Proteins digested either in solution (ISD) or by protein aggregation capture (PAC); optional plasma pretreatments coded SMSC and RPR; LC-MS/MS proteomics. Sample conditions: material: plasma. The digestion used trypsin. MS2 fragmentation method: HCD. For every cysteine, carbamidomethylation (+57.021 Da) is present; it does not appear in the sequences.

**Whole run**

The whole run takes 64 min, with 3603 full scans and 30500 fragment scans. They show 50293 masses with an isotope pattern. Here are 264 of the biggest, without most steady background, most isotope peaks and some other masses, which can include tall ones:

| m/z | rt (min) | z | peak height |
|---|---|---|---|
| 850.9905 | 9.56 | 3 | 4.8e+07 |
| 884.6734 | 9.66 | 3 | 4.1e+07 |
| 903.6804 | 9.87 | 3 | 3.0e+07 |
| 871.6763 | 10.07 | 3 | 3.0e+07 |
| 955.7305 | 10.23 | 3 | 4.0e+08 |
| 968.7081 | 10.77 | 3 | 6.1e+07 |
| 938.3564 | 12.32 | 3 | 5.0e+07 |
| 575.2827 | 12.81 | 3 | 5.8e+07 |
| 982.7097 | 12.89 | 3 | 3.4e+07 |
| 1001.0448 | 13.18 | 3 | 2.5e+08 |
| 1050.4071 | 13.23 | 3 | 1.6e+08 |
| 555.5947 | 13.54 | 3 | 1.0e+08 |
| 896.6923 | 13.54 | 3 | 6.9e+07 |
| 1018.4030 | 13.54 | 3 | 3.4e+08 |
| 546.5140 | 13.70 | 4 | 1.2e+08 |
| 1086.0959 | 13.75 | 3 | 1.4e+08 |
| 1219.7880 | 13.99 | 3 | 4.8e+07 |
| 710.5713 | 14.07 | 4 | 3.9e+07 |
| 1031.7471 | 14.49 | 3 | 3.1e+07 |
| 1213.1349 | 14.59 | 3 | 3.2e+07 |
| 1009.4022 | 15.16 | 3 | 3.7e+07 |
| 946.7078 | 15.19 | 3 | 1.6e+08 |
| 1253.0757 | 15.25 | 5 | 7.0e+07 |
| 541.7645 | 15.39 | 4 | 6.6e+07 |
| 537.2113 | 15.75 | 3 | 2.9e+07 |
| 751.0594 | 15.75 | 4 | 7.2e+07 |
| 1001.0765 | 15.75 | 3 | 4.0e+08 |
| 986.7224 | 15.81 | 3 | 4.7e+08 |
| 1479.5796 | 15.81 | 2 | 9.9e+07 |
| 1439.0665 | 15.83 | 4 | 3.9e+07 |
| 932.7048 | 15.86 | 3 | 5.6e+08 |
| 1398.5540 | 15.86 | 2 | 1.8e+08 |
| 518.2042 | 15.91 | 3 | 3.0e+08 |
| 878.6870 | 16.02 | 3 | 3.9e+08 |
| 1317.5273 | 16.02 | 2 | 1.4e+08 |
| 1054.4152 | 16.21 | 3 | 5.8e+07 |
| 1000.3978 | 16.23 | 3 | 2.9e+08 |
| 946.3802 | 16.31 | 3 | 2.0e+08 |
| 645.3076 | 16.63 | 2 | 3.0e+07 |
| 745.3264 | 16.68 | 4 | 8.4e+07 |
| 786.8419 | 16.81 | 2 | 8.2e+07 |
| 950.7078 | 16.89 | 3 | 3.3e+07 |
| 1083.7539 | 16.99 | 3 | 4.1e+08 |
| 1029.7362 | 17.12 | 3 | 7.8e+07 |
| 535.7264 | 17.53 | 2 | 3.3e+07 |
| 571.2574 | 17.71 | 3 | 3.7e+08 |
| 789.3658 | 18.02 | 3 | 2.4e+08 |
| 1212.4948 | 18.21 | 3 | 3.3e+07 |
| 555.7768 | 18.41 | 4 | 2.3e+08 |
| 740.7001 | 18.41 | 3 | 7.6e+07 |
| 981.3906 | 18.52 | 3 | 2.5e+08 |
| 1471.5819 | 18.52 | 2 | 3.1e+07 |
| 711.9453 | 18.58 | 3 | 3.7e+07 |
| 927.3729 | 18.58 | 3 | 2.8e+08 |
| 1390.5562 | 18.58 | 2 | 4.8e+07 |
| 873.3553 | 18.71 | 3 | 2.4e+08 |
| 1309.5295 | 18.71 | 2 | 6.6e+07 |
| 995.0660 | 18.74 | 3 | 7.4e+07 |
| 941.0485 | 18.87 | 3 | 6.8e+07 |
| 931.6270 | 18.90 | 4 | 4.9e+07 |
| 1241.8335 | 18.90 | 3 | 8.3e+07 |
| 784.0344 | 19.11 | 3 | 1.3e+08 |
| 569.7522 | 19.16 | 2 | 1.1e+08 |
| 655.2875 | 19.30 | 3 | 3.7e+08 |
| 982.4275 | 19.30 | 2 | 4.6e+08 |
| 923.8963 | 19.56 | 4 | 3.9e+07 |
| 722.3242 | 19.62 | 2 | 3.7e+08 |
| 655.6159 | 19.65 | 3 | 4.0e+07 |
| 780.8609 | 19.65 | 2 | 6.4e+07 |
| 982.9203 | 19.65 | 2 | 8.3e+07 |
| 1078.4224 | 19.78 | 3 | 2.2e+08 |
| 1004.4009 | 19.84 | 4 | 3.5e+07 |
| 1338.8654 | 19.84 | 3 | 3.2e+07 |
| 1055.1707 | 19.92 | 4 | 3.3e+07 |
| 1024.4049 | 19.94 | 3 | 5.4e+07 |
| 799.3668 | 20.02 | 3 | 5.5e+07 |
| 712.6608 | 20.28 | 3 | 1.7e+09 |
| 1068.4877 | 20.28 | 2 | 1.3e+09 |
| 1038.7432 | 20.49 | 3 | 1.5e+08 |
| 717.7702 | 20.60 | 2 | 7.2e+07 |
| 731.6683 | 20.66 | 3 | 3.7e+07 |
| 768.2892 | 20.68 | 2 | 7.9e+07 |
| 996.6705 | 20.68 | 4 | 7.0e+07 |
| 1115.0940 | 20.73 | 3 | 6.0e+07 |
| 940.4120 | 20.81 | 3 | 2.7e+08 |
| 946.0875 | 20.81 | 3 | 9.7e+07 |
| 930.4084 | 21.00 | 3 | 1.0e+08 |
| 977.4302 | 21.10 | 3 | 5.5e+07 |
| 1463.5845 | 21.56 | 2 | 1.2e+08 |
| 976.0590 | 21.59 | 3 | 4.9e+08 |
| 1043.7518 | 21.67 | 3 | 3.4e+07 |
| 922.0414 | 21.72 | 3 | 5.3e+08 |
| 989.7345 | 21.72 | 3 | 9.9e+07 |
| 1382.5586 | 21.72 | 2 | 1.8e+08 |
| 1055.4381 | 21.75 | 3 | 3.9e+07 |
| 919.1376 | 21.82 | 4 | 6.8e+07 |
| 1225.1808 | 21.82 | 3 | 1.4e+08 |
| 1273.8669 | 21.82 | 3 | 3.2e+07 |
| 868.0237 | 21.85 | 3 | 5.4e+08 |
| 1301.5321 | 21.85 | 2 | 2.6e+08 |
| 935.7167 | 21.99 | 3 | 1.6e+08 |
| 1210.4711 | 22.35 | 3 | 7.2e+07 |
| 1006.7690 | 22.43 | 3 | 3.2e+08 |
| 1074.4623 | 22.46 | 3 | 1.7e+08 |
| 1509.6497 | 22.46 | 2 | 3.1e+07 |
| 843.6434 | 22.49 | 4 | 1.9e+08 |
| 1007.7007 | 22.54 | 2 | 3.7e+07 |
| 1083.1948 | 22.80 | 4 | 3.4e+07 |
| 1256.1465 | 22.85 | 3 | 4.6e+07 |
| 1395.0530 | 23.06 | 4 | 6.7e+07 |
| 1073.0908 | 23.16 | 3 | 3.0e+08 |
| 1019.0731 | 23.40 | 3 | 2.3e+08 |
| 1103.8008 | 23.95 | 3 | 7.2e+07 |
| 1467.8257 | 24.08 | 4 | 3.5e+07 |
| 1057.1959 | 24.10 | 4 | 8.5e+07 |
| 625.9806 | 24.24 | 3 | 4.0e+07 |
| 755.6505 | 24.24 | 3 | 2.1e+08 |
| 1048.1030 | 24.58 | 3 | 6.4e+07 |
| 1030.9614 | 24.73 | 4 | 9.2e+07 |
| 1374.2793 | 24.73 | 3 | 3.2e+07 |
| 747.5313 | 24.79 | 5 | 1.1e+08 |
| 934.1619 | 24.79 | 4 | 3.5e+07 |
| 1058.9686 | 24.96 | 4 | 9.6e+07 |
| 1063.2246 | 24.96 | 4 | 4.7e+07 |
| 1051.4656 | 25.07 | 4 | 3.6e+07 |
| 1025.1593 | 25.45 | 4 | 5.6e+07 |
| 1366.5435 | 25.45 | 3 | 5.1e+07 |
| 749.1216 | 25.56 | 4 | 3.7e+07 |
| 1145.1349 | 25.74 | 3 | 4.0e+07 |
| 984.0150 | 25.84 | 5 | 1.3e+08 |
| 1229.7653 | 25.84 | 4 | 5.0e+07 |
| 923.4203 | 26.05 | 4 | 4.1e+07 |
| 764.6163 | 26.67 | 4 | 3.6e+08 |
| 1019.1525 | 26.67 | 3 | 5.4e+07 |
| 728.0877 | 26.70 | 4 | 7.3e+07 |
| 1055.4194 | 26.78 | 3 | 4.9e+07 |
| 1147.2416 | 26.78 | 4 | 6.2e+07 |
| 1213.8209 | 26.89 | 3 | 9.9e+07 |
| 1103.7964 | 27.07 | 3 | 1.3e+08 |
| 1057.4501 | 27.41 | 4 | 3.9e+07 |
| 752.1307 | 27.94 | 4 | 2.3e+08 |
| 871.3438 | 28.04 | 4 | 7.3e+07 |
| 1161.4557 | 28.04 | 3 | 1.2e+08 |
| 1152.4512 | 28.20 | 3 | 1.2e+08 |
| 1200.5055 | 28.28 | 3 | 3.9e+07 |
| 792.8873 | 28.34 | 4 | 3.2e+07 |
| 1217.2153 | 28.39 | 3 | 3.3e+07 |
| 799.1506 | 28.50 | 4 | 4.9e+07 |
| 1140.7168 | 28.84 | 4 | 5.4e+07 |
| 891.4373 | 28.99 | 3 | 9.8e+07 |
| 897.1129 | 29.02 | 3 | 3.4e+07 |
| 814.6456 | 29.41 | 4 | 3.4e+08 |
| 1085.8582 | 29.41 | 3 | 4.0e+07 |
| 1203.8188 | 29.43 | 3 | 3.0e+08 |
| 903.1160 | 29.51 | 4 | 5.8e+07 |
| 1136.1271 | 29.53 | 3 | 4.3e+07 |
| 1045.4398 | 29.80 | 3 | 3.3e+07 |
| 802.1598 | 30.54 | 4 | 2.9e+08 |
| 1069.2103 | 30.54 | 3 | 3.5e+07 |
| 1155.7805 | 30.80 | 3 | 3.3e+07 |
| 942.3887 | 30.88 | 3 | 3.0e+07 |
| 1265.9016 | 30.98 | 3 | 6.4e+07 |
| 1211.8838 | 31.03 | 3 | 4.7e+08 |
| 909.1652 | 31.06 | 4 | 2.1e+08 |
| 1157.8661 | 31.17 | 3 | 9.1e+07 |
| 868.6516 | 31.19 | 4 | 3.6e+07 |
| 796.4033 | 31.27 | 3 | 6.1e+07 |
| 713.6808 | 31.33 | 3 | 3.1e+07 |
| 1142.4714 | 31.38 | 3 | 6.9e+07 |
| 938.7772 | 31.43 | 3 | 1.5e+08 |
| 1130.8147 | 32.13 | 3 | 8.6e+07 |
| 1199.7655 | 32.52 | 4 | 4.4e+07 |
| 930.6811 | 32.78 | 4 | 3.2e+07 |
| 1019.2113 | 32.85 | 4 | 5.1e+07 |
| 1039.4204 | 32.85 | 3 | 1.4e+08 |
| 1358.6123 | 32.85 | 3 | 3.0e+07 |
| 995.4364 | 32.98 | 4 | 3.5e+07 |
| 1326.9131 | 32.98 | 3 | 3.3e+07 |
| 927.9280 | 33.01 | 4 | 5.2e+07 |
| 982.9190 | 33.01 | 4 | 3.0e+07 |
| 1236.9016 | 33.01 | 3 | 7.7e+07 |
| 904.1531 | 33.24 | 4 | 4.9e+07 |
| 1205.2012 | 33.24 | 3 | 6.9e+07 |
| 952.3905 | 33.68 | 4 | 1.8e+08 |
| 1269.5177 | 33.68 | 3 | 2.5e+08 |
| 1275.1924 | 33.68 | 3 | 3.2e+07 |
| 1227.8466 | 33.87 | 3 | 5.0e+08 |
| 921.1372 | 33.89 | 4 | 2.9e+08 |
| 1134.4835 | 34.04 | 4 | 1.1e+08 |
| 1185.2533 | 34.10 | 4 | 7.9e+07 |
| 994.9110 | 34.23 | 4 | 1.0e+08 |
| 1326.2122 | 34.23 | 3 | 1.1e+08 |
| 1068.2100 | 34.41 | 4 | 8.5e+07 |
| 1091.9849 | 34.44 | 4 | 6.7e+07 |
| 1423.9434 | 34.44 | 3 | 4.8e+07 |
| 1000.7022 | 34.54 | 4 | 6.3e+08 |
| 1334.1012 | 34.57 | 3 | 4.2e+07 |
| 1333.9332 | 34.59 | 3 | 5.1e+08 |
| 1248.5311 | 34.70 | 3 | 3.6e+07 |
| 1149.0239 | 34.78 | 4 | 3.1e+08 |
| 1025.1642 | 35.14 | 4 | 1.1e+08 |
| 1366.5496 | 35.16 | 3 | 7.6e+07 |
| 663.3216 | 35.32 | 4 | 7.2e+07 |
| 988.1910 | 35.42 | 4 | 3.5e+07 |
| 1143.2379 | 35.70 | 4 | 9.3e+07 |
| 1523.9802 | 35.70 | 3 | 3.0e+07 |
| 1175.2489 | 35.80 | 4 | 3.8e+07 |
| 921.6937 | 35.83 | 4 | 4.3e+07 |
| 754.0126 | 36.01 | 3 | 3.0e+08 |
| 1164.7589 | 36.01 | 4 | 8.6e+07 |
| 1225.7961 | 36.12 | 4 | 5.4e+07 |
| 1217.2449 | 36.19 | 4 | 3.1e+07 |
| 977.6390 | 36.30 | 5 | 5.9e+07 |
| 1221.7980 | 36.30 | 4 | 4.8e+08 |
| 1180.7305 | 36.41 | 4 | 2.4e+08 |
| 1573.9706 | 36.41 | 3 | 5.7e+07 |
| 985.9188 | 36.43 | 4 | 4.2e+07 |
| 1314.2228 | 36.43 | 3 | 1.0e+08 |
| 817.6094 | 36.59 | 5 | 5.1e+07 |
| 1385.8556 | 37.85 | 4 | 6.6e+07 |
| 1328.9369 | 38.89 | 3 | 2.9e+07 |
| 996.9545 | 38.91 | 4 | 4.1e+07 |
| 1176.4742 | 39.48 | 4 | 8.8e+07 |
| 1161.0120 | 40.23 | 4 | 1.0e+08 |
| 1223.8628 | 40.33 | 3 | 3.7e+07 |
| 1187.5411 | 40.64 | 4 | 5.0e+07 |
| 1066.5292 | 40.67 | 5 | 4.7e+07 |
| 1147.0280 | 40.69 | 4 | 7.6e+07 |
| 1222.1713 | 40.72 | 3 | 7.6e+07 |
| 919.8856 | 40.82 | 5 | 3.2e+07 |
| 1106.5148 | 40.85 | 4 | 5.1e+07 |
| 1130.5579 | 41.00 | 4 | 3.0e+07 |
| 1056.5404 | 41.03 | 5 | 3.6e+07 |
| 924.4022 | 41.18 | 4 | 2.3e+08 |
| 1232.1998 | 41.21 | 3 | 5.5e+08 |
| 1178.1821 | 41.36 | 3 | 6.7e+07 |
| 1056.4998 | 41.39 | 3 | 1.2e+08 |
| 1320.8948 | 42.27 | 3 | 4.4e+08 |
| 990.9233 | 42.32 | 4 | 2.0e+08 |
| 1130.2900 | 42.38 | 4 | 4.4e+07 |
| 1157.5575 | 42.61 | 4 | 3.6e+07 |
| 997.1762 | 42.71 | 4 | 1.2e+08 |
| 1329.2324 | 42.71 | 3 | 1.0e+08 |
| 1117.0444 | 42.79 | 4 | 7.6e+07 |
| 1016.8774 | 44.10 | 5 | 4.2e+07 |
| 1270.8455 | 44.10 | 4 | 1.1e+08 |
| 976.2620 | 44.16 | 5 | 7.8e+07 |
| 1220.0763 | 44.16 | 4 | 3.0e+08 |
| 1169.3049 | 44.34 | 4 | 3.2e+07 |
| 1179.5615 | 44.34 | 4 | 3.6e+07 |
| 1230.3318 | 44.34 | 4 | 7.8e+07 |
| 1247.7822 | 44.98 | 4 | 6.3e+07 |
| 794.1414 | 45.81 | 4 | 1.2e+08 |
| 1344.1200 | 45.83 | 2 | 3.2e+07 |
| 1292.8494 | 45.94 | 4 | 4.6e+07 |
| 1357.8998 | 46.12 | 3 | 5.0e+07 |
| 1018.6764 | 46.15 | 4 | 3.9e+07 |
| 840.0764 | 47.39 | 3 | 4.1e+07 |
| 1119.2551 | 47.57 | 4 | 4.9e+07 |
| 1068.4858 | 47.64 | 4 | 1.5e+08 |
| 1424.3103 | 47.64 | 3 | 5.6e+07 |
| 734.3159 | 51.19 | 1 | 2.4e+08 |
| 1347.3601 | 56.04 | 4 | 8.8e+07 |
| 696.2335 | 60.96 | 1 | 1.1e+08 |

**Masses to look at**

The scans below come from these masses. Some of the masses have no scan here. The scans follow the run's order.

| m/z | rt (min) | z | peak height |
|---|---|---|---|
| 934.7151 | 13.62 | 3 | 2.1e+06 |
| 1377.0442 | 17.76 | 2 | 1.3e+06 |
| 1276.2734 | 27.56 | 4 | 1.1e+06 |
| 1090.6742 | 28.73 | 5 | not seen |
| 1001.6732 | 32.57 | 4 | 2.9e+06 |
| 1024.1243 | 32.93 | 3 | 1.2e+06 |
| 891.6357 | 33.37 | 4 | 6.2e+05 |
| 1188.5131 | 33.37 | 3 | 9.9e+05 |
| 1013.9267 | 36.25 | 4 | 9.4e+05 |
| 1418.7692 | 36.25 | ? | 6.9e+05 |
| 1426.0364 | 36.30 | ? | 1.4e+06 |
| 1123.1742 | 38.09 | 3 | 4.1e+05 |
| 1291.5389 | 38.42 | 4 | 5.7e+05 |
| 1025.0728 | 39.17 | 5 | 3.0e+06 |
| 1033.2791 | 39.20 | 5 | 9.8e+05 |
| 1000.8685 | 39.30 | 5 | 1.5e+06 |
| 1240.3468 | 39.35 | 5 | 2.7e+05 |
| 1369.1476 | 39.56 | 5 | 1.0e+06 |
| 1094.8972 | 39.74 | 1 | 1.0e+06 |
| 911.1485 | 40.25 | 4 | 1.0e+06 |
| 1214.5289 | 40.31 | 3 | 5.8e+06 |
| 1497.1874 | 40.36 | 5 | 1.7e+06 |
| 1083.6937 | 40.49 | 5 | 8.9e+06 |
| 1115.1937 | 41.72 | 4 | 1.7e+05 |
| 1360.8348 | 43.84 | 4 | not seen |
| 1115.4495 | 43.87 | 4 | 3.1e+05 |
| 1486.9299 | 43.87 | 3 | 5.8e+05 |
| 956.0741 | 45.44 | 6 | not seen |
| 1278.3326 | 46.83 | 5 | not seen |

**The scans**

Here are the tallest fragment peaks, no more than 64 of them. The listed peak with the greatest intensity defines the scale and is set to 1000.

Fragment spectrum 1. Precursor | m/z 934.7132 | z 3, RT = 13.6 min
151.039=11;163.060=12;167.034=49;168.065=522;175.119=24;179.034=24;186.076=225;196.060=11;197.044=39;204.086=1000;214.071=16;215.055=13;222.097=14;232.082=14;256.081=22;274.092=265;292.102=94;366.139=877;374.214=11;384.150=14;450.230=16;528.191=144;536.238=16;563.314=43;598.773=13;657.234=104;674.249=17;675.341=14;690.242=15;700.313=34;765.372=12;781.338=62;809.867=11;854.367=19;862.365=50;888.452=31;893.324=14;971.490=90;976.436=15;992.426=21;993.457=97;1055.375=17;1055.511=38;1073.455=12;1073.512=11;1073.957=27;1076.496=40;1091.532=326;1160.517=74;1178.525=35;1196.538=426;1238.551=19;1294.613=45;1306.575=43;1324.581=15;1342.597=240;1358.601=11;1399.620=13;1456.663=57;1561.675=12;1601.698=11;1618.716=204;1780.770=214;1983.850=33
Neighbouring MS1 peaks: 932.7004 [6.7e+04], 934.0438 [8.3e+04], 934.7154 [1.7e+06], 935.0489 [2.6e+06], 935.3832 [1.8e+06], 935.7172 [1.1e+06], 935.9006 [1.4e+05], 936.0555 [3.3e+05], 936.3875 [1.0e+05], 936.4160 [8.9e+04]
Candidate sequences:
1. N(HexNAc4Hex5NeuAc1)VTAEQAR [90%]
Peak identities: 204.086: HexNAc oxonium | 366.139: HexHexNAc oxonium | 168.065: HexNAc-2H2O oxonium | 1091.532: Y1 | 274.092: NeuAc-H2O oxonium | 186.076: HexNAc-H2O oxonium | 1780.770: Y5 | 1618.716: Y4 | 528.191: Hex2HexNAc oxonium | 657.234: HexHexNAcNeuAc oxonium | 292.102: NeuAc oxonium | 1456.663: Y3 | 1294.613: Y2 | 888.452: Y0 | 175.119: y1 | 675.341: y6 | 809.867: Y4^2 | 374.214: y3

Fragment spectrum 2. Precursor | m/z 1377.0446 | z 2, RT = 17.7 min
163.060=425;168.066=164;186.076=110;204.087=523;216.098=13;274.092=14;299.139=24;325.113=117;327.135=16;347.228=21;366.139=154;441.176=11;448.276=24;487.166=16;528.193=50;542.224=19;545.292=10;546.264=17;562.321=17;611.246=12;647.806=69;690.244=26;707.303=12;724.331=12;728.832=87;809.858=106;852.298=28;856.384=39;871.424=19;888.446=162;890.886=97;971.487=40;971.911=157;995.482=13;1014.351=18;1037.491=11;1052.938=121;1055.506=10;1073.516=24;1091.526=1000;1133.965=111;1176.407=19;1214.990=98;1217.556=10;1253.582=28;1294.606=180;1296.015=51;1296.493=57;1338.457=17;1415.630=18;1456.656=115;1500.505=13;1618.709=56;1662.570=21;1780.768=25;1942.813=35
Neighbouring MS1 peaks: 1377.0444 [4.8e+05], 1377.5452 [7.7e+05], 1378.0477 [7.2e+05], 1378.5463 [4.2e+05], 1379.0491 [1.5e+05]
Candidate sequences: no confident match

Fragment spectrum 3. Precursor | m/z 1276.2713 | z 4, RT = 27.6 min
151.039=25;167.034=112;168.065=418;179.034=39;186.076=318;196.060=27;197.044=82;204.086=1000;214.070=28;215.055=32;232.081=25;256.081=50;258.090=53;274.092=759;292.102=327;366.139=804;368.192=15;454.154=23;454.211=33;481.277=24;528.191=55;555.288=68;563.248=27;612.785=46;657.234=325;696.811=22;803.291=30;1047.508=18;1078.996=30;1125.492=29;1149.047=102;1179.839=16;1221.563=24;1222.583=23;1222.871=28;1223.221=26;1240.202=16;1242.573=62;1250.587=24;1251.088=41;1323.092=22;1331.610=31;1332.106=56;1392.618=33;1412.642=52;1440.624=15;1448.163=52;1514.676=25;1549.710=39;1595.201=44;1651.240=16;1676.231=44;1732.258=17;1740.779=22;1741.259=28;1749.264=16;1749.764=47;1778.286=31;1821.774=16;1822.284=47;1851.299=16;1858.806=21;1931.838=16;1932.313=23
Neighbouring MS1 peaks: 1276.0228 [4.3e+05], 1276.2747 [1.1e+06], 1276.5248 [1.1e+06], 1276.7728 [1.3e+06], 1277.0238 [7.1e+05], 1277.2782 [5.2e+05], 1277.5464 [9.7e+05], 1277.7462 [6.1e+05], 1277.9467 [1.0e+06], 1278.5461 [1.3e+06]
Candidate sequences: no reliable match

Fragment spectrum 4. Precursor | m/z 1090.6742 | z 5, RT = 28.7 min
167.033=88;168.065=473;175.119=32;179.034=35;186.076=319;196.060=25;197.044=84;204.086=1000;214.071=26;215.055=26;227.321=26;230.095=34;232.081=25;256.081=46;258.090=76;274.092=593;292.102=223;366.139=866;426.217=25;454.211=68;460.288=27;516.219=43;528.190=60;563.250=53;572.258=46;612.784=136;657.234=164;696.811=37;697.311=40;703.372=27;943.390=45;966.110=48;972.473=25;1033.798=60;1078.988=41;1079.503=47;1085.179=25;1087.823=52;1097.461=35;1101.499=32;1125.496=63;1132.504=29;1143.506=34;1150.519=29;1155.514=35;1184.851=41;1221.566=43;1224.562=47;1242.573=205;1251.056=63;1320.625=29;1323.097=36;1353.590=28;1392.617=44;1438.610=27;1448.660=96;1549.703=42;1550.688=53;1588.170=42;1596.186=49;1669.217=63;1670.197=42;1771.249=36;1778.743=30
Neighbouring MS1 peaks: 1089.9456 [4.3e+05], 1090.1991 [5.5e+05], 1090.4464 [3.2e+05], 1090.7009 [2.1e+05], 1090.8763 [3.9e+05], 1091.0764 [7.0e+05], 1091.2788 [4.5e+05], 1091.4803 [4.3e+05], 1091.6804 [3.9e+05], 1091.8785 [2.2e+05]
Candidate sequences: no confident match

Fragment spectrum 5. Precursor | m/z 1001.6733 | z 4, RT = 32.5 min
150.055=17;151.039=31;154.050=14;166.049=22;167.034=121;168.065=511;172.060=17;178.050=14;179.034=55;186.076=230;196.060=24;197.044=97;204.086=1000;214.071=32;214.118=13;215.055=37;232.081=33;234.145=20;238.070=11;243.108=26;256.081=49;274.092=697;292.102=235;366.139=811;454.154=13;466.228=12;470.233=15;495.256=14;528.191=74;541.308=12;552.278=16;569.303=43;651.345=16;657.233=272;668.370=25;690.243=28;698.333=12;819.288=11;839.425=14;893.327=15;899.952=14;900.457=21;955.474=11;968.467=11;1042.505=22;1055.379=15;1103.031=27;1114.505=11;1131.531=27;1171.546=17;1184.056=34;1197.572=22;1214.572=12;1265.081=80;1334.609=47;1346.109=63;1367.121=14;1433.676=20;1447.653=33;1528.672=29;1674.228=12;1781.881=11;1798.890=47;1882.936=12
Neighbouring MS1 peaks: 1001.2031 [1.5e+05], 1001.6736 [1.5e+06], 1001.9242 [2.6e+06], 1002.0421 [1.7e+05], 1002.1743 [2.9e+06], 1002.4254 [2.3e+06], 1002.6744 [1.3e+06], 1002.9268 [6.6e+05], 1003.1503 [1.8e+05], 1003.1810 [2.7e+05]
Candidate sequences:
1. VNQNLVYESGSLN(HexNAc4Hex5NeuAc2)FSK [90%]
Peak identities: 204.086: HexNAc oxonium | 366.139: HexHexNAc oxonium | 274.092: NeuAc-H2O oxonium | 168.065: HexNAc-2H2O oxonium | 657.233: HexHexNAcNeuAc oxonium | 292.102: NeuAc oxonium | 186.076: HexNAc-H2O oxonium | 1265.081: Y4^2 | 528.191: Hex2HexNAc oxonium | 1346.109: Y5^2 | 1798.890: Y0 | 569.303: b5 | 1184.056: Y3^2 | 1103.031: Y2^2 | 1131.531: y10 | 243.108: int. NQ | 668.370: b6 | 900.457: Y0^2 iso1 | 234.145: y2 | 552.278: b5-NH3 | 651.345: b6-NH3 | 470.233: int. NQNL | 839.425: y8 | 495.256: y4 | 899.952: Y0^2 | 214.118: b2 | 541.308: a5 | 1114.505: y10-NH3 | 968.467: y9

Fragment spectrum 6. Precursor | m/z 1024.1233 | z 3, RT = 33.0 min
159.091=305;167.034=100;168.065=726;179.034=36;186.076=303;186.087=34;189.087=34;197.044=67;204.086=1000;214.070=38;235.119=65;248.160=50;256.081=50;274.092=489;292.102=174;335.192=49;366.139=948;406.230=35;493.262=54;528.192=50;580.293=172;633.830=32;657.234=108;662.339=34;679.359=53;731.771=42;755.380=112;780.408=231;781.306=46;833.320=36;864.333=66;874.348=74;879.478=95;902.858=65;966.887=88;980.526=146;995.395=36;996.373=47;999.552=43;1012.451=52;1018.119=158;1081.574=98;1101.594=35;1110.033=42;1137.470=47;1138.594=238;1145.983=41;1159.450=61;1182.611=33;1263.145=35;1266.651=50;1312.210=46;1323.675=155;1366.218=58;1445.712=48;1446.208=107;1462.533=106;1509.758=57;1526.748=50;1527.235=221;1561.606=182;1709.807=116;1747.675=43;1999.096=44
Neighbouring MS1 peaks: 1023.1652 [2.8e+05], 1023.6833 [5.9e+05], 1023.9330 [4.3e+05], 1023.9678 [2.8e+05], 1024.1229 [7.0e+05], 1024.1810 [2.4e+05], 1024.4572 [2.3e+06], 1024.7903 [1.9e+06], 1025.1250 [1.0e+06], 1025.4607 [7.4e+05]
Candidate sequences: unassigned

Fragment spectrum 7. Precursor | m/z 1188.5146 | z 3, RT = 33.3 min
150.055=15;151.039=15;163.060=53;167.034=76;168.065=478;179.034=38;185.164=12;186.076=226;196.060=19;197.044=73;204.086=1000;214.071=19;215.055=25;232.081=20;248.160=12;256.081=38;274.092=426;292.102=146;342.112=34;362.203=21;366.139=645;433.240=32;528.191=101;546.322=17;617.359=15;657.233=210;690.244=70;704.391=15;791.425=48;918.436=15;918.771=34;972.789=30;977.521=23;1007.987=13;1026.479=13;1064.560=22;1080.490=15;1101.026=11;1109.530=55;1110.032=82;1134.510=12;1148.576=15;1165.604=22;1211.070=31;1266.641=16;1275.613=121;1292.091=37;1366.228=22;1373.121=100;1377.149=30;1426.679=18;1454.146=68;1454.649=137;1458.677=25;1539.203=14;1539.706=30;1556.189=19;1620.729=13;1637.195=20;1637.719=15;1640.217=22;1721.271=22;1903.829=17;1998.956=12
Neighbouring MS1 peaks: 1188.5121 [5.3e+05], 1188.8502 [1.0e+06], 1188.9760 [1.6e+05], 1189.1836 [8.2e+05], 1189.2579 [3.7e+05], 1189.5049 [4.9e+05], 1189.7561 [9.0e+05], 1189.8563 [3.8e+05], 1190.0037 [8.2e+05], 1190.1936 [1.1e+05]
Candidate sequences:
1. VIDFN(HexNAc3Hex4NeuAc1)CTTSSVSSALANTK [90%]
Peak identities: 204.086: HexNAc oxonium | 366.139: HexHexNAc oxonium | 168.065: HexNAc-2H2O oxonium | 274.092: NeuAc-H2O oxonium | 186.076: HexNAc-H2O oxonium | 657.233: HexHexNAcNeuAc oxonium | 292.102: NeuAc oxonium | 1454.649: Y5^2 iso1 | 528.191: Hex2HexNAc oxonium | 1373.121: Y4^2 | 1110.032: Y1^2 iso1 | 1454.146: Y5^2 | 1109.530: Y1^2 | 791.425: y8 | 1292.091: Y3^2 | 433.240: y4 | 1211.070: Y2^2 | 977.521: y10 | 1165.604: y12 | 1064.560: y11 | 362.203: y3 | 1426.679: y14 | 546.322: y5 | 1266.641: y13 | 1148.576: y12-NH3 | 704.391: y7 | 617.359: y6 | 1007.987: Y0^2 | 185.164: a2 | 248.160: y2

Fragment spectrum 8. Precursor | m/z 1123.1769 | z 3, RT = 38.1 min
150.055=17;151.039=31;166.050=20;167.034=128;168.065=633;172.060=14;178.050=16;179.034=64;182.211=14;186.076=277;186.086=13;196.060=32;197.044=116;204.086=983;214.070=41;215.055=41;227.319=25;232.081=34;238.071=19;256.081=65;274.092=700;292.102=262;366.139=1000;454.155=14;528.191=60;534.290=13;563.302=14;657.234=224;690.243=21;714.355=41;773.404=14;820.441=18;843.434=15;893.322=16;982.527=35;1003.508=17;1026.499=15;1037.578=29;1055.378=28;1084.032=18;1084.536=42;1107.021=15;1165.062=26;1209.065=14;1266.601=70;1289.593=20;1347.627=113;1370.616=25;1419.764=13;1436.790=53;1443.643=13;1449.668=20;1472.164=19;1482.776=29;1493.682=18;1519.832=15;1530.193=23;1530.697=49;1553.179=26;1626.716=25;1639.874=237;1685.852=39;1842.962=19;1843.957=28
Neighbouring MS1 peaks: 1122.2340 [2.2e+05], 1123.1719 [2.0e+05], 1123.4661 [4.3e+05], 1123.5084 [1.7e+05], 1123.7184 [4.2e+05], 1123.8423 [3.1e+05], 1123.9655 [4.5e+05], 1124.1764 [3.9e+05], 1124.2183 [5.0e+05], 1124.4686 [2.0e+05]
Candidate sequences: no reliable match

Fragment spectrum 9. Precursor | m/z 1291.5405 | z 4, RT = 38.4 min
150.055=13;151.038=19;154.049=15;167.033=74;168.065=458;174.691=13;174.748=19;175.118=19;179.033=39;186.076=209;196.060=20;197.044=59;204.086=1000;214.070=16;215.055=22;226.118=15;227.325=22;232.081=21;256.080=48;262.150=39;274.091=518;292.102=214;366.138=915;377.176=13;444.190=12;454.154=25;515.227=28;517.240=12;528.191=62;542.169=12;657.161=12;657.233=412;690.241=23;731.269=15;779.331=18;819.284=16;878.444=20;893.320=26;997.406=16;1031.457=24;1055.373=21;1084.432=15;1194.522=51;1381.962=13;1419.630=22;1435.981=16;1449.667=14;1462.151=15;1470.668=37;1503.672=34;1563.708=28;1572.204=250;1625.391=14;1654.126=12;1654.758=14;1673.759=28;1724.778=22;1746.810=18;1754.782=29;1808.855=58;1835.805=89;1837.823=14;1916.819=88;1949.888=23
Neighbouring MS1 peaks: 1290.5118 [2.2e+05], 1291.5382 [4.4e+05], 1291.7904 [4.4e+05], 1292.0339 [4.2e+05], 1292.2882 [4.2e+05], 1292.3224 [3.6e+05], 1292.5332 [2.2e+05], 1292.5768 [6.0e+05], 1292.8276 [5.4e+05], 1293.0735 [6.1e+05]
Candidate sequences:
1. MPSQAPTGNFYPQPLLNSSMCLEDSR carrying about 2223 Da of N-glycan of unsettled composition [90%]
Peak identities: 204.086: HexNAc oxonium | 366.138: HexHexNAc oxonium | 168.065: HexNAc-2H2O oxonium | 1572.204: Y1^2 | 186.076: HexNAc-H2O oxonium | 1835.805: Y4^2 | 1916.819: Y5^2 | 528.191: Hex2HexNAc oxonium | 1194.522: b11 | 262.150: y2 | 1470.668: Y0^2 | 1754.782: Y3^2 | 1673.759: Y2^2 | 515.227: b5 | 1031.457: b10 | 1419.630: b13 | 175.118: y1 | 779.331: y6 | 1746.810: y15 | 997.406: y8 | 1084.432: y9 | 226.118: int. PQ | 377.176: y3 | 444.190: b4 | 517.240: int. PTGNF

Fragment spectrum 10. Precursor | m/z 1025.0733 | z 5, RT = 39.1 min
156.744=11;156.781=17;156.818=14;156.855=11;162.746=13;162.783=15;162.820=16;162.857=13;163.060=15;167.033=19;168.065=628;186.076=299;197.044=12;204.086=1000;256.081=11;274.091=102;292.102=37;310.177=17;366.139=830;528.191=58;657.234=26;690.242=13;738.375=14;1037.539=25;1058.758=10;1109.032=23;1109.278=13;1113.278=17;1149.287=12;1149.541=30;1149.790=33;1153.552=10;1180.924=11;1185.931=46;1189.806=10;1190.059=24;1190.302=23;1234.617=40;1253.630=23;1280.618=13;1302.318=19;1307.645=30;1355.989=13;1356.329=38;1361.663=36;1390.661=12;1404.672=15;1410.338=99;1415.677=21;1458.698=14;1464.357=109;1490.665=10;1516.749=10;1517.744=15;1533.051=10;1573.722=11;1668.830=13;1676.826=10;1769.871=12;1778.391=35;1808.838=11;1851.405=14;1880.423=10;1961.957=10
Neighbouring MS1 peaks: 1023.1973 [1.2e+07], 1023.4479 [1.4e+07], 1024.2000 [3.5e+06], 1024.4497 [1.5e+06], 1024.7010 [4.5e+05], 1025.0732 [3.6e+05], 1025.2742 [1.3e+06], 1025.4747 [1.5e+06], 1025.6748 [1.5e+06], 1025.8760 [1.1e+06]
Candidate sequences: unidentified

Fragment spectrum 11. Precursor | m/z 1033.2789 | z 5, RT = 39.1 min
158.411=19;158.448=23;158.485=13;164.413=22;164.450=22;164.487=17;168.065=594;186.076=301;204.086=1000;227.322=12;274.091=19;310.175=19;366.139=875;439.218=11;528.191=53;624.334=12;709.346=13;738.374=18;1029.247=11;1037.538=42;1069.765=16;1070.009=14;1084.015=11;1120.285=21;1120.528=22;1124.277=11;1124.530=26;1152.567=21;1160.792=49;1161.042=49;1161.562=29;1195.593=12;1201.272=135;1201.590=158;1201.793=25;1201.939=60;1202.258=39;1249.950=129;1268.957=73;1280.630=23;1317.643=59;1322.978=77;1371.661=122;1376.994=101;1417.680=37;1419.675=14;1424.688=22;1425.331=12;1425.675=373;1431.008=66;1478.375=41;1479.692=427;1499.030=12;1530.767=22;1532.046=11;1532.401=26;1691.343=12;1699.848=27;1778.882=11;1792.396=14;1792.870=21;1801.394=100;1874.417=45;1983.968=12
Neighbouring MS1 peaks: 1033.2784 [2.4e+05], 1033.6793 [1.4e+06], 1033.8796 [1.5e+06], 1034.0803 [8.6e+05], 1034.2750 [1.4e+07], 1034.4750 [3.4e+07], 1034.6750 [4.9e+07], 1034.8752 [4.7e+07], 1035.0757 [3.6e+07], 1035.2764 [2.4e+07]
Candidate sequences: not identified

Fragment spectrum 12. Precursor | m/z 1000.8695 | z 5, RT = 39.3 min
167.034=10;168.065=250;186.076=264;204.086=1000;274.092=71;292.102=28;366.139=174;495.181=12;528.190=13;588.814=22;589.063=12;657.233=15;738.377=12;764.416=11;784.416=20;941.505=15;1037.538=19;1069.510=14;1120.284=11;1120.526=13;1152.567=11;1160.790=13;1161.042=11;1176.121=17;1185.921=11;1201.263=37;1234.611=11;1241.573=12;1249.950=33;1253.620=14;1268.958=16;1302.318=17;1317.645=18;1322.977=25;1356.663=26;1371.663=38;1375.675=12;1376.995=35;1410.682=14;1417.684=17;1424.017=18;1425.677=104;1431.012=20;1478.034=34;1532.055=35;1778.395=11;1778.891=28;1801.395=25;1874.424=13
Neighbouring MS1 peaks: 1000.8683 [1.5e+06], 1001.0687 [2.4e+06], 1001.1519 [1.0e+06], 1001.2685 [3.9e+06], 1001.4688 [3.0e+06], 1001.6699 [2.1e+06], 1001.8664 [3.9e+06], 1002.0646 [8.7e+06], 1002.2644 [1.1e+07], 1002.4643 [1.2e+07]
Candidate sequences: none found

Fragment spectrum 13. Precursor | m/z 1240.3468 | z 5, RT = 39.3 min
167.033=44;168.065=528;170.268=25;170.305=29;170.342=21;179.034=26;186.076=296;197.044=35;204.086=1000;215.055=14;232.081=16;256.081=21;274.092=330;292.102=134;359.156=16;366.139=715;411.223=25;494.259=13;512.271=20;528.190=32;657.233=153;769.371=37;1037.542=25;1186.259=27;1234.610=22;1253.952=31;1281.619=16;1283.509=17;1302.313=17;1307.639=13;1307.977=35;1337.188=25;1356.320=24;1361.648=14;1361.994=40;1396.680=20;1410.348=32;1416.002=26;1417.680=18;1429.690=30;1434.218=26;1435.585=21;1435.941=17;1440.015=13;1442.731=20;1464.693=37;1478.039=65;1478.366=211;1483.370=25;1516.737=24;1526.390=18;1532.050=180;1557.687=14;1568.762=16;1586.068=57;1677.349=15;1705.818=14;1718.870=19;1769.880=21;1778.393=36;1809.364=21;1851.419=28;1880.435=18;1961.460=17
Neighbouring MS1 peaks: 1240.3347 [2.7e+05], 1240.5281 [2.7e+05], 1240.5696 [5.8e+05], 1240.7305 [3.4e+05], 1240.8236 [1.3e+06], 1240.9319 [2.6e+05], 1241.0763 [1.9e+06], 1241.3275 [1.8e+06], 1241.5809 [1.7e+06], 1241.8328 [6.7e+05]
Candidate sequences: unidentified

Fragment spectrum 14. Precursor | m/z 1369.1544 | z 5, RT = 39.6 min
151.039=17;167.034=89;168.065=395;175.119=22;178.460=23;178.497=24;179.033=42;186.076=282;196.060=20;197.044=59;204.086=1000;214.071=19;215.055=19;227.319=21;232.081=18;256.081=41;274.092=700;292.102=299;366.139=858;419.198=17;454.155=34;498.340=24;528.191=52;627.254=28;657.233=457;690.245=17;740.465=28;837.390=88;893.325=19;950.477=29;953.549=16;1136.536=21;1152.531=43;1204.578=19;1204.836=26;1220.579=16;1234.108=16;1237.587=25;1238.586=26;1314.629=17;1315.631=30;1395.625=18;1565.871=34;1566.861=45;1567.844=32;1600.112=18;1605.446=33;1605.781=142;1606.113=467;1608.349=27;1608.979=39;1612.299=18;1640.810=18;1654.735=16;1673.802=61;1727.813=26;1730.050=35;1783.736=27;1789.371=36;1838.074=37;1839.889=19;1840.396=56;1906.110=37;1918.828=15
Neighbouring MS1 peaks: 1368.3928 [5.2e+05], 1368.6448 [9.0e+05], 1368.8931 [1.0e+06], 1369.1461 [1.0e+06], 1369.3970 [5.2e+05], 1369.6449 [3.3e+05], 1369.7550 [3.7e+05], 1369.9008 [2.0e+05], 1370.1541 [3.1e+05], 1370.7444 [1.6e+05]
Candidate sequences: unknown

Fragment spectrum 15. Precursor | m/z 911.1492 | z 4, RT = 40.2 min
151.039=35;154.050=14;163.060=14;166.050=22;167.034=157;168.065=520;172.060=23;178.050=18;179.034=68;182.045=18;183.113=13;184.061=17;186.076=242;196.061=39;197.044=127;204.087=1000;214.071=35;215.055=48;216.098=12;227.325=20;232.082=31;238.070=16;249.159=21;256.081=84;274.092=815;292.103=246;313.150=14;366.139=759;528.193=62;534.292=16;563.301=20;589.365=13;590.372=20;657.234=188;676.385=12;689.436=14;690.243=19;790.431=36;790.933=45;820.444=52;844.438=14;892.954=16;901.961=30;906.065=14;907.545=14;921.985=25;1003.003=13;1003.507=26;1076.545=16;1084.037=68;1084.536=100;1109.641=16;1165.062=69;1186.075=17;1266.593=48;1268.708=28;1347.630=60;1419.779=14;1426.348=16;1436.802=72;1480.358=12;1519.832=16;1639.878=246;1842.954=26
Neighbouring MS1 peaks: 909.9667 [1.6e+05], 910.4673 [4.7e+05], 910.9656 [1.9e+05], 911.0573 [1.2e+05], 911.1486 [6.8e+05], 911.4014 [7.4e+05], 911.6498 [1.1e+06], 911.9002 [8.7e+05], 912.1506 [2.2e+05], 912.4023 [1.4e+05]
Candidate sequences:
1. IYSGILN(HexNAc4Hex5NeuAc2)LSDITK [90%]
Peak identities: 204.087: HexNAc oxonium | 274.092: NeuAc-H2O oxonium | 366.139: HexHexNAc oxonium | 168.065: HexNAc-2H2O oxonium | 1639.878: Y1 | 292.103: NeuAc oxonium | 186.076: HexNAc-H2O oxonium | 657.234: HexHexNAcNeuAc oxonium | 1084.536: Y4^2 iso1 | 1436.802: Y0 | 1165.062: Y5^2 | 1084.037: Y4^2 | 528.193: Hex2HexNAc oxonium | 820.444: Y1^2 | 790.431: y7 | 1842.954: Y2 | 1003.507: Y3^2 iso1 | 921.985: Y2^2 | 249.159: a2 | 563.301: y5 | 534.292: b5 | 1003.003: Y3^2 | 676.385: y6

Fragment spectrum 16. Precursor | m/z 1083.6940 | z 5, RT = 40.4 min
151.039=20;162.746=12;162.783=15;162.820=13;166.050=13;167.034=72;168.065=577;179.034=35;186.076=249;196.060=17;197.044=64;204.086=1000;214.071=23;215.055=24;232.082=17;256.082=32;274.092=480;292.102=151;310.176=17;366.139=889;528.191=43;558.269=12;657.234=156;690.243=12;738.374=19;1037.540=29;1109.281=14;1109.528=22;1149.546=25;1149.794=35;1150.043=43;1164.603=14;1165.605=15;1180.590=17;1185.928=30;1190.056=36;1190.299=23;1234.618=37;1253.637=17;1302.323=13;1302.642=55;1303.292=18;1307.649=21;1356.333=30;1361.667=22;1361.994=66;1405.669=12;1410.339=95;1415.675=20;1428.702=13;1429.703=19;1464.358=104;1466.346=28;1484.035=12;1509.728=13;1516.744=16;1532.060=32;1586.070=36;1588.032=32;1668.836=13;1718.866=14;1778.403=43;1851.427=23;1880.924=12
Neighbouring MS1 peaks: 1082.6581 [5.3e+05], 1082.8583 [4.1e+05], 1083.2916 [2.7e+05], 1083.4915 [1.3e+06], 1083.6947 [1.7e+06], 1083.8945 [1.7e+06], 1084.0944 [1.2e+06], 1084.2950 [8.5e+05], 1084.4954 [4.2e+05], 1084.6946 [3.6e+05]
Candidate sequences: not identified

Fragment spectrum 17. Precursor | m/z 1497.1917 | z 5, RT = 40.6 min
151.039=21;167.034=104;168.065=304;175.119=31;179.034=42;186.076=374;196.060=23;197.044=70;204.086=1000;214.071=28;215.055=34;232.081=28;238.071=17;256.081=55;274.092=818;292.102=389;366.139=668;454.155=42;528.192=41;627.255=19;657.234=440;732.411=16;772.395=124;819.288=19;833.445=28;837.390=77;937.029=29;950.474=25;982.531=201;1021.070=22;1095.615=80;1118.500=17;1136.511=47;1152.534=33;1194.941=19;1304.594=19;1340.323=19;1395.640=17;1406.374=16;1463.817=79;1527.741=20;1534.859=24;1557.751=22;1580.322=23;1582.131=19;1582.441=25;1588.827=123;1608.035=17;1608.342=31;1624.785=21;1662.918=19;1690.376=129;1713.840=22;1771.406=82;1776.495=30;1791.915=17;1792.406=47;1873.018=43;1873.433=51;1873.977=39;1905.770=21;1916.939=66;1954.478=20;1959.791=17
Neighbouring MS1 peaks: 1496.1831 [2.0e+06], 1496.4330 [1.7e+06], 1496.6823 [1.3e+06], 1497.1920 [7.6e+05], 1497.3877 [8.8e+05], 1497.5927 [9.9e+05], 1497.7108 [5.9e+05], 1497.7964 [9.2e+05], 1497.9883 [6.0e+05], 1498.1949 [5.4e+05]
Candidate sequences: none found

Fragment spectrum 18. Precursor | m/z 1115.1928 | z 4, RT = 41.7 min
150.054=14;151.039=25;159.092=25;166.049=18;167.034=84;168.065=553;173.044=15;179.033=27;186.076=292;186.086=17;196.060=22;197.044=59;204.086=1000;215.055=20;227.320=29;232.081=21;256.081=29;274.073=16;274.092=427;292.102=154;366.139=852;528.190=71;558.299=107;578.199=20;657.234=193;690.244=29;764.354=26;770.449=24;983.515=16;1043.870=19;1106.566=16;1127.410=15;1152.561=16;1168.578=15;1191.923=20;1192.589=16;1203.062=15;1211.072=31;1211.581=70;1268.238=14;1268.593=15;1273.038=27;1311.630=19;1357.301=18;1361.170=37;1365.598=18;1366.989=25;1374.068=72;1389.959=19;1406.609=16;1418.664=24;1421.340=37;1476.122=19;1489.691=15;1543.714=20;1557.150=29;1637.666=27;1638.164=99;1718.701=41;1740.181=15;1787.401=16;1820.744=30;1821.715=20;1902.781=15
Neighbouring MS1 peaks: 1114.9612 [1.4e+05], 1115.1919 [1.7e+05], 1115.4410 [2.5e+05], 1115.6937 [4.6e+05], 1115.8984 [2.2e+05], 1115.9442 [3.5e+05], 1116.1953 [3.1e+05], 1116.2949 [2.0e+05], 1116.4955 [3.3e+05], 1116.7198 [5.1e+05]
Candidate sequences: no reliable match

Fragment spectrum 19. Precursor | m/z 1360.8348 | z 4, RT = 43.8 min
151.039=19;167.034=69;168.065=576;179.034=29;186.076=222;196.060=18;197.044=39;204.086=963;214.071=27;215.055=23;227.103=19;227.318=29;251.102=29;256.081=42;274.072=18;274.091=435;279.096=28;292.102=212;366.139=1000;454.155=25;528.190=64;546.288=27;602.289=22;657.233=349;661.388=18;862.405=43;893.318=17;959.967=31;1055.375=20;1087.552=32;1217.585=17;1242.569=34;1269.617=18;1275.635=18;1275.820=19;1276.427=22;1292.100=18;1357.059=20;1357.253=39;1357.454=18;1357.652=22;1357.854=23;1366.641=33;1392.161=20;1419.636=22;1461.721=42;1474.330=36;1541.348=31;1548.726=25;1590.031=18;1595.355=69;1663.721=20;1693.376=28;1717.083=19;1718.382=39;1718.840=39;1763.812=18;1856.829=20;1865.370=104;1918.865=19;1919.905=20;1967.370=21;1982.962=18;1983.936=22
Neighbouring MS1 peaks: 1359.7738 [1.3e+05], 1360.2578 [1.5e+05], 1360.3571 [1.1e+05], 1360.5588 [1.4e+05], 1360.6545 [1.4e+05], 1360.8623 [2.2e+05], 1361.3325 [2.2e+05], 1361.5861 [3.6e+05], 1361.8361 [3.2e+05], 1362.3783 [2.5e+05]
Candidate sequences: no confident match

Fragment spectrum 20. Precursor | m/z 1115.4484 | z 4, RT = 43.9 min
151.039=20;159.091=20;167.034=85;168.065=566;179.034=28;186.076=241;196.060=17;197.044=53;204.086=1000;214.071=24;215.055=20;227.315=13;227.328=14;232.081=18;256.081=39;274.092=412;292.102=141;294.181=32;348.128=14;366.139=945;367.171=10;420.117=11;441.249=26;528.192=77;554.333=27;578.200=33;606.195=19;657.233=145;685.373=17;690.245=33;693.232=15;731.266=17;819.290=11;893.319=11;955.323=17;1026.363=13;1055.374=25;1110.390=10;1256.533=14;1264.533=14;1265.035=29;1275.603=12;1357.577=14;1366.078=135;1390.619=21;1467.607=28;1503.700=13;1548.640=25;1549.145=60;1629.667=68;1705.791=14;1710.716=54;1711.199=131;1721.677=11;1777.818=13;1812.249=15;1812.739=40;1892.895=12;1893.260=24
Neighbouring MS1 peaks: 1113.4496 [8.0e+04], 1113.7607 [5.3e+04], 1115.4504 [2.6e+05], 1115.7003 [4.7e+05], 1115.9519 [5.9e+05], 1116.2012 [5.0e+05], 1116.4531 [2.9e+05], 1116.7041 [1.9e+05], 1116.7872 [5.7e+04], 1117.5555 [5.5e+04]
Candidate sequences:
1. CSDGWSFDATTLDDNGTMLFFK with an N-glycan of about 1931 Da, composition not settled [90%]
Peak identities: 204.086: HexNAc oxonium | 366.139: HexHexNAc oxonium | 168.065: HexNAc-2H2O oxonium | 186.076: HexNAc-H2O oxonium | 1366.078: Y1^2 | 528.192: Hex2HexNAc oxonium | 1629.667: Y4^2 | 1549.145: Y3^2 iso1 | 1710.716: Y5^2 | 578.200: a5 | 294.181: y2 | 1265.035: Y0^2 iso1 | 1467.607: Y2^2 | 554.333: y4 | 441.249: y3 | 1548.640: Y3^2 | 159.091: immonium W | 606.195: b5 | 685.373: y5 | 955.323: b8 | 693.232: b6 | 1264.533: Y0^2 | 1026.363: b9 | 420.117: b4

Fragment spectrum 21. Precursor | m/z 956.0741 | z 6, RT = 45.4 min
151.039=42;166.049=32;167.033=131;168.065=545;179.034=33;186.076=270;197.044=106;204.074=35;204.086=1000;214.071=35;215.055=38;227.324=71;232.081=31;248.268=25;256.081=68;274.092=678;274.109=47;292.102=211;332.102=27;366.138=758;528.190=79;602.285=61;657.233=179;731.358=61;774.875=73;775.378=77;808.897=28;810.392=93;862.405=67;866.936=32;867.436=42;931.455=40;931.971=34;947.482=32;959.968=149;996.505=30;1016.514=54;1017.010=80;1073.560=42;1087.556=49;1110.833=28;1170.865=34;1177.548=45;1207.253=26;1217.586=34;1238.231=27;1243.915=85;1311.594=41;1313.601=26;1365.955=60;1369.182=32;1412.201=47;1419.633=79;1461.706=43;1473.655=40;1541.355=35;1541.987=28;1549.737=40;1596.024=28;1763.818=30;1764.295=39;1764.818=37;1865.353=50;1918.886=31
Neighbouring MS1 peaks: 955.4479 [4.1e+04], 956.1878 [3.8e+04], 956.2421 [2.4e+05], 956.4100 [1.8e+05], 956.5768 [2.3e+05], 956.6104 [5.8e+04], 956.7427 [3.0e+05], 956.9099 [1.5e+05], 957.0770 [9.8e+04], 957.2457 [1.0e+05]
Candidate sequences:
1. NCGVN(HexNAc4Hex5NeuAc2)CSGDVFTALIGEIASPNYPKPYPENSR [90%]
Peak identities: 204.086: HexNAc oxonium | 366.138: HexHexNAc oxonium | 274.092: NeuAc-H2O oxonium | 168.065: HexNAc-2H2O oxonium | 186.076: HexNAc-H2O oxonium | 292.102: NeuAc oxonium | 657.233: HexHexNAcNeuAc oxonium | 959.968: y17^2 | 810.392: y14^2 | 1243.915: Y1^3 | 1017.010: y18^2 iso1 | 528.190: Hex2HexNAc oxonium | 1419.633: Y4^3 | 775.378: y13^2 iso1 | 774.875: y13^2 | 862.405: y7 | 731.358: y12^2 | 602.285: y5 | 1016.514: y18^2 | 1865.353: Y1^2 | 1087.556: y9 | 1461.706: y12 | 867.436: y15^2 iso1 | 1311.594: Y2^3 | 1473.655: Y5^3 | 931.455: y16^2 | 866.936: y15^2 | 1763.818: Y0^2 | 332.102: b3

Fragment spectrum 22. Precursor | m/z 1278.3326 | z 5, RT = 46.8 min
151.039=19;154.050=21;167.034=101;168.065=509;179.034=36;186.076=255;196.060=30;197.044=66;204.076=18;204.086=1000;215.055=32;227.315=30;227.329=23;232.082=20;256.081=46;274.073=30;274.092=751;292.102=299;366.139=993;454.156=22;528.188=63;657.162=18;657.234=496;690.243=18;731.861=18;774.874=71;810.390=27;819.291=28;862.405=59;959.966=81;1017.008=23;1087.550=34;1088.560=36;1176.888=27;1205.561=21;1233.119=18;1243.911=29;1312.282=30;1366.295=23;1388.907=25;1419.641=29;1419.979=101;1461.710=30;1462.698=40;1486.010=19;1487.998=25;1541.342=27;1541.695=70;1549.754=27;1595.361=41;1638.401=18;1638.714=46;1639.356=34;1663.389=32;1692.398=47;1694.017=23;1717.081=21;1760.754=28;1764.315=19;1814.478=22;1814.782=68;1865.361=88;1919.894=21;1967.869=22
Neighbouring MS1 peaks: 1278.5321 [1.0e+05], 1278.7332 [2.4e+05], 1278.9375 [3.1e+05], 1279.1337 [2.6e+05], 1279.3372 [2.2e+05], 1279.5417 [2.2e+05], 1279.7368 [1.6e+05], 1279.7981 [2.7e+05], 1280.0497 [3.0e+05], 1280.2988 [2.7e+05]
Candidate sequences: unknown

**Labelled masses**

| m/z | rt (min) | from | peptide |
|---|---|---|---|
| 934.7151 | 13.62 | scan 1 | N(HexNAc4Hex5NeuAc1)VTAEQAR |
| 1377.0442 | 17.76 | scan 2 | unknown |
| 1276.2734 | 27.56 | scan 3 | unknown |
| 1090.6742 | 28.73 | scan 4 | unknown |
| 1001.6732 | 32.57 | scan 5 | VNQNLVYESGSLN(HexNAc4Hex5NeuAc2)FSK |
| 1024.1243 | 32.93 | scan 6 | unknown |
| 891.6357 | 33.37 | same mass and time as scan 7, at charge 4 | VIDFN(HexNAc3Hex4NeuAc1)CTTSSVSSALANTK |
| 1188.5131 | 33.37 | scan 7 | VIDFN(HexNAc3Hex4NeuAc1)CTTSSVSSALANTK |
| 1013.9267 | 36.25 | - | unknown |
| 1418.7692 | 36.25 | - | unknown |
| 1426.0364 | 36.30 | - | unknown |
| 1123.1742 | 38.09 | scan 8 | unknown |
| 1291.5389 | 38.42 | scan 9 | MPSQAPTGNFYPQPLLNSSMCLEDSR carrying about 2223 Da of N-glycan of unsettled composition |
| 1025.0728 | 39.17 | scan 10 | unknown |
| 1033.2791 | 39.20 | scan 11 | unknown |
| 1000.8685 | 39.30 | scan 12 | unknown |
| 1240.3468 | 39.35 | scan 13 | unknown |
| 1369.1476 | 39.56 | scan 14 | unknown |
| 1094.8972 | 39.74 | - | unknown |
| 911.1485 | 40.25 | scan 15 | IYSGILN(HexNAc4Hex5NeuAc2)LSDITK |
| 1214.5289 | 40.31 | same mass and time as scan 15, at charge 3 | IYSGILN(HexNAc4Hex5NeuAc2)LSDITK |
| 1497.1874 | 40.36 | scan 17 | unknown |
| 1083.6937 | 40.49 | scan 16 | unknown |
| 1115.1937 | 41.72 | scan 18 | unknown |
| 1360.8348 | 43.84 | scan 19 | unknown |
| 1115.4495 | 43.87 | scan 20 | CSDGWSFDATTLDDNGTMLFFK, glycosylated (about 1931 Da of glycan, composition uncertain) |
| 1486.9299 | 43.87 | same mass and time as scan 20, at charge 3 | CSDGWSFDATTLDDNGTMLFFK plus an N-glycan near 1931 Da; its composition is open |
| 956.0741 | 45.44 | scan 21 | NCGVN(HexNAc4Hex5NeuAc2)CSGDVFTALIGEIASPNYPKPYPENSR |
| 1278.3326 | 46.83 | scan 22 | unknown |